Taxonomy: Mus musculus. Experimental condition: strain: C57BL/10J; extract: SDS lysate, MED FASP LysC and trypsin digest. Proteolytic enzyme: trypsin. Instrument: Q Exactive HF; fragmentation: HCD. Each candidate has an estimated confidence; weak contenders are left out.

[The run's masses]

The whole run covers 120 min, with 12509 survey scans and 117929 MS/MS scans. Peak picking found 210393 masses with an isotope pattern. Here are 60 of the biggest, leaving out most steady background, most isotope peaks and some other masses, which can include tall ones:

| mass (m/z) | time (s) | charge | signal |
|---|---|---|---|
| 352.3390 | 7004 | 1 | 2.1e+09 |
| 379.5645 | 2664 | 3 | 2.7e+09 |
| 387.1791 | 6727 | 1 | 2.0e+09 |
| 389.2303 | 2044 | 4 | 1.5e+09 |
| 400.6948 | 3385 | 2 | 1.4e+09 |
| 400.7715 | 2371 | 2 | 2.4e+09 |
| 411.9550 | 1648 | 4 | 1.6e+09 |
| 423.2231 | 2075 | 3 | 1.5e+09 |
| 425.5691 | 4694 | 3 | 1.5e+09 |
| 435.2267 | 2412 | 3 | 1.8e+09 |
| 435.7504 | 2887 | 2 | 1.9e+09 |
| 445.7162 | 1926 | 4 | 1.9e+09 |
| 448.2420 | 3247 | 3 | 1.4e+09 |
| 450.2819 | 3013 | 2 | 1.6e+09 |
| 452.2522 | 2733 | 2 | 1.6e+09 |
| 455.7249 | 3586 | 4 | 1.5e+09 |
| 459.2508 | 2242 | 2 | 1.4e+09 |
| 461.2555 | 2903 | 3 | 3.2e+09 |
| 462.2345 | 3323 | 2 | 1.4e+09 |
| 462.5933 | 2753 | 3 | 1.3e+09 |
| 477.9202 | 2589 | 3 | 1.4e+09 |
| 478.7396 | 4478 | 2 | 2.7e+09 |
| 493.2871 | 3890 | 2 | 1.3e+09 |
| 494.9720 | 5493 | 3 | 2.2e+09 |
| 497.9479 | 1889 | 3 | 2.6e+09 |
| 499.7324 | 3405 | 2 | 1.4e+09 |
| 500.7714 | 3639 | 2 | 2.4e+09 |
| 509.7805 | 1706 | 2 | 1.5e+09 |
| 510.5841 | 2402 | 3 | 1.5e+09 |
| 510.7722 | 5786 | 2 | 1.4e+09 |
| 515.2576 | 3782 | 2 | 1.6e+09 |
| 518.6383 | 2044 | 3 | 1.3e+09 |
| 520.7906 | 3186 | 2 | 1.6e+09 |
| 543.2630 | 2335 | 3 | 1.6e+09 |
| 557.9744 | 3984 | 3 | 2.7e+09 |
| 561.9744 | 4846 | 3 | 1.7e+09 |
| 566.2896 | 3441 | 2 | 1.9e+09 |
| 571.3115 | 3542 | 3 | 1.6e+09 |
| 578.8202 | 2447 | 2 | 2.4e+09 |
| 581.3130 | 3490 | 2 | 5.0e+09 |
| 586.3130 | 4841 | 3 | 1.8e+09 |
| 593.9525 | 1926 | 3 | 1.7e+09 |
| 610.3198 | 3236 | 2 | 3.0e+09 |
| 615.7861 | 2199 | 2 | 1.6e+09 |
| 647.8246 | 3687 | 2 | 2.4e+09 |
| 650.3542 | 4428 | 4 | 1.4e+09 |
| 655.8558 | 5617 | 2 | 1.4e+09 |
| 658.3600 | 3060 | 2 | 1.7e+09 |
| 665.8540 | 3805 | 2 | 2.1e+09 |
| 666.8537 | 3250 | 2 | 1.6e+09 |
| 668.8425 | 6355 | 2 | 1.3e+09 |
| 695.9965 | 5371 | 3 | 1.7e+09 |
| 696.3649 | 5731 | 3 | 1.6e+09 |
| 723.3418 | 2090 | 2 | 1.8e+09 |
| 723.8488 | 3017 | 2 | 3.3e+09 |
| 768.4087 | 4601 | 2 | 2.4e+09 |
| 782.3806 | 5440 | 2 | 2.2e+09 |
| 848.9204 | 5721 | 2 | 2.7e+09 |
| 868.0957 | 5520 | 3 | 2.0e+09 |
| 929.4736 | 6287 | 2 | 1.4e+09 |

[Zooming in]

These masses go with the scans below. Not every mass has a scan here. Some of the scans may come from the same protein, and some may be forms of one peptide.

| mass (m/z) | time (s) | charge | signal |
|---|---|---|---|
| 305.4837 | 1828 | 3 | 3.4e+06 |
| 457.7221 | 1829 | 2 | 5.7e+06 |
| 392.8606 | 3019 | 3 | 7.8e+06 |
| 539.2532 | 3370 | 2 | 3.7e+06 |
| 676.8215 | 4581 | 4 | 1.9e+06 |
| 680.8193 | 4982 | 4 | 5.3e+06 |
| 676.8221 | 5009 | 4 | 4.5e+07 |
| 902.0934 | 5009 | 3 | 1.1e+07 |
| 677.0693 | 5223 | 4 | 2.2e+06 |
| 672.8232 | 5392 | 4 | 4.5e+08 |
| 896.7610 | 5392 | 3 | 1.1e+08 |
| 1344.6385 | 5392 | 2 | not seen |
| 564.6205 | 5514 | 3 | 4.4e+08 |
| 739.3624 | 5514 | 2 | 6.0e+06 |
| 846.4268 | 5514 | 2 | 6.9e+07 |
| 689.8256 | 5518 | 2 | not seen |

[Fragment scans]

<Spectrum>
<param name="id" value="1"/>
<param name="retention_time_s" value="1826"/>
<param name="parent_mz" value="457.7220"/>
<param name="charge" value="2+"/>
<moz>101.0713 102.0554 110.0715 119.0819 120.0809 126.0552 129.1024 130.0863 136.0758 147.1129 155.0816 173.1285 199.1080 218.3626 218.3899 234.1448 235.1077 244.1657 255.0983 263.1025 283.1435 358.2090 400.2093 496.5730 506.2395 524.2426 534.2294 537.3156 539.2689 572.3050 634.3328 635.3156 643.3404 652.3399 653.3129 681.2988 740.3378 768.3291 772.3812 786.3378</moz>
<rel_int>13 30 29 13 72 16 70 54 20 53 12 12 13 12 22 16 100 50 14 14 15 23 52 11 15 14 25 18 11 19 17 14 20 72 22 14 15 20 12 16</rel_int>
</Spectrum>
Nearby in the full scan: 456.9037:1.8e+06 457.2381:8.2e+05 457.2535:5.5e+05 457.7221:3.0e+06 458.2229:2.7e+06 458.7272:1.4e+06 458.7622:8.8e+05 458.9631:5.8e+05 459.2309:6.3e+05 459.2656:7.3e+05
Proposed sequence: DFDRFSK (prob. 99%)
Protein: Synaptotagmin-1 (Syt1, P46096) (or a close relative)
Annotated peaks:
120.0809: F immonium
129.1024: y1-H2O
130.0863: y1-NH3
147.1129: y1
234.1448: y2
235.1077: a2
263.1025: b2
400.2093: y6(2+)
506.2395: a4
534.2294: b4
537.3156: y4
634.3328: y5-H2O
635.3156: y5-NH3
652.3399: y5
681.2988: b5
740.3378: a6
768.3291: b6

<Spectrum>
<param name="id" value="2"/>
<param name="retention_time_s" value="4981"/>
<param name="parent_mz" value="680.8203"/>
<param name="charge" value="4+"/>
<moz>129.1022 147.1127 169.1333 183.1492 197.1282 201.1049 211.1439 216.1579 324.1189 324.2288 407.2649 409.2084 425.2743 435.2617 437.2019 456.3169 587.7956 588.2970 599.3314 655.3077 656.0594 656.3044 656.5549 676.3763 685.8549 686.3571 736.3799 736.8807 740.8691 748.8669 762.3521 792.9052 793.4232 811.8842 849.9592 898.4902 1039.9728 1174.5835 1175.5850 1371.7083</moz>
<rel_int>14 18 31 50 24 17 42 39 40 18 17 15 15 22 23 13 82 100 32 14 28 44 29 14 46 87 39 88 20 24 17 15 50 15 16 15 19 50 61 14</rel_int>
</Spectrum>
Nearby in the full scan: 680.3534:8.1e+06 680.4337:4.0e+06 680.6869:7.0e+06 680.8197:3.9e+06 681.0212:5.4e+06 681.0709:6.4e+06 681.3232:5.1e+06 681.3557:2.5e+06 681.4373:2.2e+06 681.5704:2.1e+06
Proposed sequence: VPMNTVDFGHVTEEW[Dioxidation]RDLQSAEK (prob. 35%); or something unlisted (prob. 65%)
Protein: Synaptotagmin-1 (Syt1, P46096), if the peptide is right
Annotated peaks:
129.1022: y1-H2O
147.1127: y1
169.1333: a2
197.1282: b2
655.3077: y16(3+)
762.3521: y12(2+)
811.8842: y13(2+)
1039.9728: y17(2+)

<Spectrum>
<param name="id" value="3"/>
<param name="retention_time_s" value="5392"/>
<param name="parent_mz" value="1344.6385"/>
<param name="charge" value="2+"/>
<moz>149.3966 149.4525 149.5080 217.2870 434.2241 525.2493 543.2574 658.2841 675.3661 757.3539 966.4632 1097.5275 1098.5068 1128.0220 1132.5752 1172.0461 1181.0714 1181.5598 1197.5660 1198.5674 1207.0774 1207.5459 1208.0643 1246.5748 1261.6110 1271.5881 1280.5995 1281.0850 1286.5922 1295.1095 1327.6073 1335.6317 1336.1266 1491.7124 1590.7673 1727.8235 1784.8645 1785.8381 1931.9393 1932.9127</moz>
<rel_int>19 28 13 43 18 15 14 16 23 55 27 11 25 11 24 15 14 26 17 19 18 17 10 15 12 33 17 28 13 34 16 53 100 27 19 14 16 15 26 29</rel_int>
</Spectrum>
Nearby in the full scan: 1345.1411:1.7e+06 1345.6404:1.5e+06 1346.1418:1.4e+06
Proposed sequence: VPMNTVDFGHVTEEWRDLQSAEK (prob. 99%)
Protein: Synaptotagmin-1 (Syt1, P46096)
Annotated peaks:
434.2241: y4
525.2493: b5-H2O
543.2574: b5
658.2841: int(PMNTVD)
675.3661: y6
757.3539: b7
966.4632: y16(2+)
1098.5068: b10
1128.0220: b19(2+)
1132.5752: y9
1172.0461: y20-H2O(2+)
1181.0714: y20(2+)
1197.5660: b11
1198.5674: b21-NH3(2+)
1207.0774: b21(2+)
1246.5748: y21(2+)
1261.6110: y10
1271.5881: b22(2+)
1280.5995: b12-H2O
1286.5922: y22-NH3(2+)
1295.1095: y22(2+)
1335.6317: p-H2O(2+)
1336.1266: p-NH3(2+)
1491.7124: y12
1590.7673: y13
1727.8235: y14
1784.8645: y15
1931.9393: y16

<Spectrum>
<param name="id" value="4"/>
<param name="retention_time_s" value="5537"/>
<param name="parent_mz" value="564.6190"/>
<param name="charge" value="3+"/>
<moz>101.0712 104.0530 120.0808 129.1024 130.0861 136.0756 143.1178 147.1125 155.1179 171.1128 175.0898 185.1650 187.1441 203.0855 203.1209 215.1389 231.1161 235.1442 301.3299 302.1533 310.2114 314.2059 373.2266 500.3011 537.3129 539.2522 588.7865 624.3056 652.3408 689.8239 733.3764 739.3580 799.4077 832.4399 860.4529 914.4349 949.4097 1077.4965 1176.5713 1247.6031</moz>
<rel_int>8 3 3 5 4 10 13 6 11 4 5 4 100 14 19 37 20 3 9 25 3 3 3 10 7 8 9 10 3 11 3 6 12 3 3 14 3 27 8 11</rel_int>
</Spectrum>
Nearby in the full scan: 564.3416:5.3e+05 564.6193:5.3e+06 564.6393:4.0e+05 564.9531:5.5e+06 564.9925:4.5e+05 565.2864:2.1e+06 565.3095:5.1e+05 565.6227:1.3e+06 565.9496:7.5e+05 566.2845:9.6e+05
Compared with scan 1, the neutral mass is about 777.41 Da heavier. The peaks in common include that scan's y1, y4 and y5.
Proposed sequence: TLVMAVYDFDRFSK (prob. 99%)
Protein: Synaptotagmin-1 (Syt1, P46096)
Annotated peaks:
104.0530: M immonium
120.0808: F immonium
129.1024: y1-H2O
130.0861: y1-NH3
136.0756: Y immonium
143.1178: int(AV-CO)
147.1125: y1
171.1128: int(AV)
175.0898: int(MA-CO)
187.1441: a2
203.0855: int(MA)
203.1209: int(VM-CO)
215.1389: b2
231.1161: int(VM)
302.1533: int(VMA)
314.2059: b3
537.3129: y4
539.2522: y8(2+)
588.7865: y9(2+)
624.3056: y10(2+)
652.3408: y5
689.8239: y11(2+)
739.3580: y12(2+)
799.4077: y6
914.4349: y7
1077.4965: y8
1176.5713: y9
1247.6031: y10

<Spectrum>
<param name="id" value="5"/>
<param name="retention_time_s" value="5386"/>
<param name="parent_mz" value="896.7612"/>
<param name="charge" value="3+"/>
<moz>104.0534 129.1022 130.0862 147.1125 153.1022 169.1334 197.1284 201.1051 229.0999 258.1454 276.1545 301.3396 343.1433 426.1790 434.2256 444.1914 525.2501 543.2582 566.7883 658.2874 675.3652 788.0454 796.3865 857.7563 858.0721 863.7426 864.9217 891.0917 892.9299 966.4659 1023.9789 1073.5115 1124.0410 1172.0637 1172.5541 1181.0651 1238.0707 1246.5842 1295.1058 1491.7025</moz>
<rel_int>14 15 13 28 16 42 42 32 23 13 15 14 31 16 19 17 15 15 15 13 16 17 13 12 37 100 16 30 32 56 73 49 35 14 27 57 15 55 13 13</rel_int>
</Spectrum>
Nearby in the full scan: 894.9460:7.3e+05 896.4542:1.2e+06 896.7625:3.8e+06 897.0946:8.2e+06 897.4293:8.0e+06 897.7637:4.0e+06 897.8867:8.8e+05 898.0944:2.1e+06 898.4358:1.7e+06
The same neutral mass as scan 3, in a different charge state and at about the same time. Recurring here: that scan's b5, y4, y6, y12, y16(2+), y20(2+), y21(2+) and y22(2+).
Proposed sequence: VPMNTVDFGHVTEEWRDLQSAEK (prob. 99%)
Protein: Synaptotagmin-1 (Syt1, P46096)
Annotated peaks:
104.0534: M immonium
129.1022: y1-H2O
130.0862: y1-NH3
147.1125: y1
169.1334: a2
197.1284: b2
201.1051: int(PM-CO)
229.0999: int(PM)
258.1454: y2-H2O
276.1545: y2
343.1433: int(PMN)
434.2256: y4
444.1914: int(PMNT)
525.2501: b5-H2O
543.2582: b5
566.7883: y9(2+)
658.2874: int(PMNTVD)
675.3652: y6
863.7426: y22(3+)
891.0917: p-NH3(3+)
892.9299: y15(2+)
966.4659: y16(2+)
1023.9789: y17(2+)
1073.5115: y18(2+)
1124.0410: y19(2+)
1172.0637: y20-H2O(2+)
1172.5541: y20-NH3(2+)
1181.0651: y20(2+)
1238.0707: y21-NH3(2+)
1246.5842: y21(2+)
1295.1058: y22(2+)
1491.7025: y12

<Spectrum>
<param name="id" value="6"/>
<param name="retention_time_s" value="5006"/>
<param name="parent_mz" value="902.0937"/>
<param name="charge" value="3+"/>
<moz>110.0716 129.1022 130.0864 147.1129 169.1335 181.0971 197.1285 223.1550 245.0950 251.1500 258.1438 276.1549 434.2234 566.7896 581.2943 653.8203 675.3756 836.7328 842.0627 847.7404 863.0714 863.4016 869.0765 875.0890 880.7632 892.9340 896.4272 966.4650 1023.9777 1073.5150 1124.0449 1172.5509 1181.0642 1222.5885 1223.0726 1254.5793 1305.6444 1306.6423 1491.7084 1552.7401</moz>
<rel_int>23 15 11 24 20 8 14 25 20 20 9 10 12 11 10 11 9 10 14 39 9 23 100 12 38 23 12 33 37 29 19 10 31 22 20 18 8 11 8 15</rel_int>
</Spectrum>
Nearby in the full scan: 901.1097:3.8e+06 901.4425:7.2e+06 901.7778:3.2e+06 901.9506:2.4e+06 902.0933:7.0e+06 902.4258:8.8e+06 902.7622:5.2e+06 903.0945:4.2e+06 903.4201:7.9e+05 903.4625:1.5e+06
Against scan 3, the neutral mass is about 16.00 Da heavier. The peaks in common include that scan's y4, y6, y12, y16(2+) and y20(2+). Moved by the same mass, divided by the ion's charge: that scan's y21(2+) to 1254.5793.
Proposed sequence: VPM[Oxidation]NTVDFGHVTEEWRDLQSAEK (prob. 99%)
Protein: Synaptotagmin-1 (Syt1, P46096)
Annotated peaks:
110.0716: H immonium
129.1022: y1-H2O
130.0864: y1-NH3
147.1129: y1
169.1335: a2
197.1285: b2
245.0950: int(PM[Oxidation])
258.1438: y2-H2O
276.1549: y2
434.2234: y4
566.7896: y9(2+)
675.3756: y6
869.0765: y22(3+)
880.7632: p-CH4SO(3+)
892.9340: y15(2+)
896.4272: p-NH3(3+)
966.4650: y16(2+)
1023.9777: y17(2+)
1073.5150: y18(2+)
1124.0449: y19(2+)
1172.5509: y20-NH3(2+)
1181.0642: y20(2+)
1254.5793: y21(2+)
1491.7084: y12

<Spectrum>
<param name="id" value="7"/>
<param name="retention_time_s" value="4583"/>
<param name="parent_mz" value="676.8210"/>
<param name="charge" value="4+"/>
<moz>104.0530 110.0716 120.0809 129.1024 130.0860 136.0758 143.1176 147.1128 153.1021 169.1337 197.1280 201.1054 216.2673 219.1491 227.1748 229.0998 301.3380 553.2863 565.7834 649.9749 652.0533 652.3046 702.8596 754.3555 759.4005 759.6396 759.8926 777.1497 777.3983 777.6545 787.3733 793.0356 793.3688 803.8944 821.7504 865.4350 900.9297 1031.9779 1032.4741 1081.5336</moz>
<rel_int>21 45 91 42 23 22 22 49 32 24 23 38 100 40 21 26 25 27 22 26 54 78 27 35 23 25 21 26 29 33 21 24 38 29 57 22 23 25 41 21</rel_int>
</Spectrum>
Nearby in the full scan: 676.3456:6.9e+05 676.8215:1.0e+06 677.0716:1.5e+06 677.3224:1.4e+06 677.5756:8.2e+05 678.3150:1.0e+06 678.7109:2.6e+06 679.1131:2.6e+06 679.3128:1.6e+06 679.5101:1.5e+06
Proposed sequence: VPMNTVDFGHVTEEW[Oxidation]RDLQSAEK (prob. 35%); or something unlisted (prob. 65%)
Protein: Synaptotagmin-1 (Syt1, P46096), if the peptide is right
Annotated peaks:
104.0530: M immonium
110.0716: H immonium
120.0809: F immonium
129.1024: y1-H2O
130.0860: y1-NH3
147.1128: y1
169.1337: a2
197.1280: b2
565.7834: y9-H2O(2+)
649.9749: y16(3+)
652.0533: y22(4+)
652.3046: y22(4+)+i
754.3555: y12(2+)
793.0356: y20(3+)
793.3688: y20(3+)+i
803.8944: y13(2+)
900.9297: y15(2+)
1031.9779: y17(2+)
1032.4741: y17(2+)+i

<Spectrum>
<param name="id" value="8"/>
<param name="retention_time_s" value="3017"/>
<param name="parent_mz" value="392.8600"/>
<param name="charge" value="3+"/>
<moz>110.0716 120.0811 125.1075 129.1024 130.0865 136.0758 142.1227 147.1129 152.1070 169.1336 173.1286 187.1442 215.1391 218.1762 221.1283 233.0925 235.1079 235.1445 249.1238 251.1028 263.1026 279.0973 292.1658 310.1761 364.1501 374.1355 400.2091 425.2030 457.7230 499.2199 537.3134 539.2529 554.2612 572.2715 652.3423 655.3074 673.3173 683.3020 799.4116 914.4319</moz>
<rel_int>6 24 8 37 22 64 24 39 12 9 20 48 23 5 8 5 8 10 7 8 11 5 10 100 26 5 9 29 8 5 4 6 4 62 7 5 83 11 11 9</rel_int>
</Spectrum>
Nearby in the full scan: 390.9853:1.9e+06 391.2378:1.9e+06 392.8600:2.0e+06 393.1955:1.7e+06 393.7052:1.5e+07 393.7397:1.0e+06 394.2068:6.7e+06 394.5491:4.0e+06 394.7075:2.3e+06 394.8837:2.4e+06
Against scan 1, the neutral mass is about 262.13 Da heavier. The peaks in common include scan 1's y1, y4, y5 and y6(2+).
Proposed sequence: VYDFDRFSK (prob. 99%)
Protein: Synaptotagmin-1 (Syt1, P46096)
Annotated peaks:
120.0811: F immonium
129.1024: y1-H2O
130.0865: y1-NH3
136.0758: Y immonium
147.1129: y1
235.1445: a2
400.2091: y6(2+)
457.7230: y7(2+)
537.3134: y4
539.2529: y8(2+)
652.3423: y5
799.4116: y6
914.4319: y7

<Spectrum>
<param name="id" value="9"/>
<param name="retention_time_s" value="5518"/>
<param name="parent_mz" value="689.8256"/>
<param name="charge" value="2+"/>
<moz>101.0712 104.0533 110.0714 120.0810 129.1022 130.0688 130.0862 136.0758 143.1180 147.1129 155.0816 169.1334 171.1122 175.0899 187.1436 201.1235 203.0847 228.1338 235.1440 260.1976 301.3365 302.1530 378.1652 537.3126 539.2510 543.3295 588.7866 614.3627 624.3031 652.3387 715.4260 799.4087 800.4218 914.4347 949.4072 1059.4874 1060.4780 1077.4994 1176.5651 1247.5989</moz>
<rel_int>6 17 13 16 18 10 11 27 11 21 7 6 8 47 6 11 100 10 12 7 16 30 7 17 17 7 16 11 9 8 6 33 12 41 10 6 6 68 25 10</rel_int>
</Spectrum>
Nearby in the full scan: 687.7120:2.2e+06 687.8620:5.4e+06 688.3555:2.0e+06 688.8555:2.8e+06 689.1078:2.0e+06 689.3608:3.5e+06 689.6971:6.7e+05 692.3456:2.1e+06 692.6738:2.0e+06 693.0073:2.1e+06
Relative to scan 8, this peptide measures about 202.08 Da heavier. The peaks in common include scan 8's y1, y4, y5, y6, y7 and y8(2+).
Proposed sequence: MAVYDFDRFSK (prob. 99%)
Protein: Synaptotagmin-1 (Syt1, P46096)
Annotated peaks:
104.0533: M immonium
120.0810: F immonium
129.1022: y1-H2O
130.0862: y1-NH3
136.0758: Y immonium
143.1180: int(AV-CO)
147.1129: y1
171.1122: int(AV)
175.0899: a2
203.0847: b2
302.1530: b3
378.1652: int(VYD)
537.3126: y4
539.2510: y8(2+)
588.7866: y9(2+)
624.3031: y10(2+)
652.3387: y5
799.4087: y6
914.4347: y7
1059.4874: y8-H2O
1060.4780: y8-NH3
1077.4994: y8
1176.5651: y9
1247.5989: y10

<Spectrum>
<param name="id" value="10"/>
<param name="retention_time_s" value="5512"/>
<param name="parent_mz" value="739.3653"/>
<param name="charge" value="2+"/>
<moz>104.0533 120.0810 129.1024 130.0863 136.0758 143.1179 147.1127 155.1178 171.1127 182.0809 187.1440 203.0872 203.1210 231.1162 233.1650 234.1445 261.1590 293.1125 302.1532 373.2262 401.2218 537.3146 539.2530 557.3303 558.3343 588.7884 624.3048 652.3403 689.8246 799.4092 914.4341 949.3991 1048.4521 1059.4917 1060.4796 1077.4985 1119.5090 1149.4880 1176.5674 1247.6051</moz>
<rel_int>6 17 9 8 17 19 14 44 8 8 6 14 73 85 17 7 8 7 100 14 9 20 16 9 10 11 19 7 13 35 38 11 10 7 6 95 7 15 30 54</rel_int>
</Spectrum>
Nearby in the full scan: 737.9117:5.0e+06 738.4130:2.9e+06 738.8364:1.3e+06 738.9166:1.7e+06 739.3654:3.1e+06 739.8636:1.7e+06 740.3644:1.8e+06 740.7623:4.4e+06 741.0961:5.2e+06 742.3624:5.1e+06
Against scan 9, the neutral mass is about 99.08 Da heavier. Shared peaks include scan 9's y6, y7, y8, y8(2+), y9, y9(2+), y10 and y10(2+). Moved by the same mass: scan 9's b3 to 401.2218 (b4 here).
Proposed sequence: VMAVYDFDRFSK (prob. 90%)
Protein: Synaptotagmin-1 (Syt1, P46096)
Annotated peaks:
104.0533: M immonium
120.0810: F immonium
129.1024: y1-H2O
130.0863: y1-NH3
136.0758: Y immonium
143.1179: int(AV-CO)
147.1127: y1
171.1127: int(AV)
203.1210: a2
231.1162: b2
234.1445: y2
302.1532: b3
373.2262: a4
401.2218: b4
537.3146: y4
539.2530: y8(2+)
588.7884: y9(2+)
624.3048: y10(2+)
652.3403: y5
689.8246: y11(2+)
799.4092: y6
914.4341: y7
1059.4917: y8-H2O
1060.4796: y8-NH3
1077.4985: y8
1176.5674: y9
1247.6051: y10

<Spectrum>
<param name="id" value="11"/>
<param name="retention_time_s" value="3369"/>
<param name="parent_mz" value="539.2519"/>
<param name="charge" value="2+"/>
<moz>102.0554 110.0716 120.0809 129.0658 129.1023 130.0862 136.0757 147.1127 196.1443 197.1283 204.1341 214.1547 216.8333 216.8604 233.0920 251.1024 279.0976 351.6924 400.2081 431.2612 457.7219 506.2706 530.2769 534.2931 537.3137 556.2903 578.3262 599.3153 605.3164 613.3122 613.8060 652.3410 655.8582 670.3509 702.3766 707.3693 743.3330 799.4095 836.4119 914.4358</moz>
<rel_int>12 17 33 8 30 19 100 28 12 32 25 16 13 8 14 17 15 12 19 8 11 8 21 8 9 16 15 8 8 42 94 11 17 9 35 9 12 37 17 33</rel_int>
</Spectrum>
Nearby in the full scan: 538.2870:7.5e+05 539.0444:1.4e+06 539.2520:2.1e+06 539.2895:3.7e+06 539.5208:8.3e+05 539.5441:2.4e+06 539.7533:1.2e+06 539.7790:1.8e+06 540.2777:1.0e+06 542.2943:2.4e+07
Against scan 8, the neutral mass is about 99.07 Da lighter. Recurring here: scan 8's y1, y4, y5, y6, y6(2+), y7 and y7(2+).
Proposed sequence: YDFDRFSK (prob. 99%)
Protein: Synaptotagmin-1 (Syt1, P46096) (or a close relative)
Annotated peaks:
120.0809: F immonium
129.1023: y1-H2O
130.0862: y1-NH3
136.0757: Y immonium
147.1127: y1
251.1024: a2
279.0976: b2
400.2081: y6(2+)
457.7219: y7(2+)
537.3137: y4
652.3410: y5
799.4095: y6
914.4358: y7

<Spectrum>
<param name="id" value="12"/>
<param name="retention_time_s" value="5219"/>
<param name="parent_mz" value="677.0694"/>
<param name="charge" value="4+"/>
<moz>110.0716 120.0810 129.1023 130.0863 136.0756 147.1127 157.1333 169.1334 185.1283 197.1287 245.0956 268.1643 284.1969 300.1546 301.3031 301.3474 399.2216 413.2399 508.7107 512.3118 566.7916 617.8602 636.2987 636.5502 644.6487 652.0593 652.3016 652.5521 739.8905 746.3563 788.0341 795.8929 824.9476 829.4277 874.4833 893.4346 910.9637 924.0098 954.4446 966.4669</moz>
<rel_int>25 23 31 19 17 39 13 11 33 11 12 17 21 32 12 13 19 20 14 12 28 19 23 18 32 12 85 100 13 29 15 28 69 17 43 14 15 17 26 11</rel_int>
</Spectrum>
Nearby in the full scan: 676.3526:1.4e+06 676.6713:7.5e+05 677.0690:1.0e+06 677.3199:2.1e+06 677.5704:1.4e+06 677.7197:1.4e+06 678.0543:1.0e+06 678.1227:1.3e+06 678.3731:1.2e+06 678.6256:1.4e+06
Compared with scan 6, this peptide measures about 0.99 Da heavier. The peaks in common include that scan's b2, y1, y9(2+) and y16(2+).
Proposed sequence: VPM[Oxidation]N[Deamidated]TVDFGHVTEEWRDLQSAEK (prob. 70%); or VPM[Oxidation]NTVDFGHVTEEWRDLQSAEK isolated at M+1 (prob. 15%); or something unlisted (prob. 15%)
The 1 Da shift has two readings: isotope or deamidation.
Protein: Synaptotagmin-1 (Syt1, P46096)
Annotated peaks under the best match:
110.0716: H immonium
120.0810: F immonium
129.1023: y1-H2O
130.0863: y1-NH3
147.1127: y1
169.1334: a2
197.1287: b2
566.7916: y9(2+)
644.6487: y16(3+)
652.3016: y22(4+)
652.5521: y22(4+)+i
746.3563: y12(2+)
788.0341: y20(3+)
795.8929: y13(2+)
966.4669: y16(2+)

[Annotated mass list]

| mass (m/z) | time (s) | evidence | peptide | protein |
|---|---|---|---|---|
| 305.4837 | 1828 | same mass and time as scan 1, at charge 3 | DFDRFSK | Syt1 (or a close relative) |
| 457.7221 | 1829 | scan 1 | DFDRFSK | Syt1 (or a close relative) |
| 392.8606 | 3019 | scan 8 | VYDFDRFSK | Syt1 |
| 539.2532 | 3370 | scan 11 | YDFDRFSK | Syt1 (or a close relative) |
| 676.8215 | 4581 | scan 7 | VPMNTVDFGHVTEEW[Oxidation]RDLQSAEK (only a guess) | Syt1, if the peptide is right |
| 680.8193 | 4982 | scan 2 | VPMNTVDFGHVTEEW[Dioxidation]RDLQSAEK (only a guess) | Syt1, if the peptide is right |
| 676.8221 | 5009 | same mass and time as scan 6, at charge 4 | VPM[Oxidation]NTVDFGHVTEEWRDLQSAEK | Syt1 |
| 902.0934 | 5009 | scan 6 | VPM[Oxidation]NTVDFGHVTEEWRDLQSAEK | Syt1 |
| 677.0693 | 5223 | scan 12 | VPM[Oxidation]N[Deamidated]TVDFGHVTEEWRDLQSAEK (uncertain) | Syt1 |
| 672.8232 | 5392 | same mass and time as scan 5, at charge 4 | VPMNTVDFGHVTEEWRDLQSAEK | Syt1 |
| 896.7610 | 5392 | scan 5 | VPMNTVDFGHVTEEWRDLQSAEK | Syt1 |
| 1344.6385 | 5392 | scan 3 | VPMNTVDFGHVTEEWRDLQSAEK | Syt1 |
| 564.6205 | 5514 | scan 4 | TLVMAVYDFDRFSK | Syt1 |
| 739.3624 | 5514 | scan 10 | VMAVYDFDRFSK | Syt1 |
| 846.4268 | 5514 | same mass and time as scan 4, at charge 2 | TLVMAVYDFDRFSK | Syt1 |
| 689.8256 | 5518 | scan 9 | MAVYDFDRFSK | Syt1 |

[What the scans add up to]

- Scans 1, 3, 4, 5, 6, 8, 9, 10, 11 and 12: 7 peptides of Synaptotagmin-1 (Syt1, P46096). These scans cover residues 223-236 and 245-267 of its 421 residues. 2 of the peptides could also come from a close relative. Scans 2 and 7 may belong here too.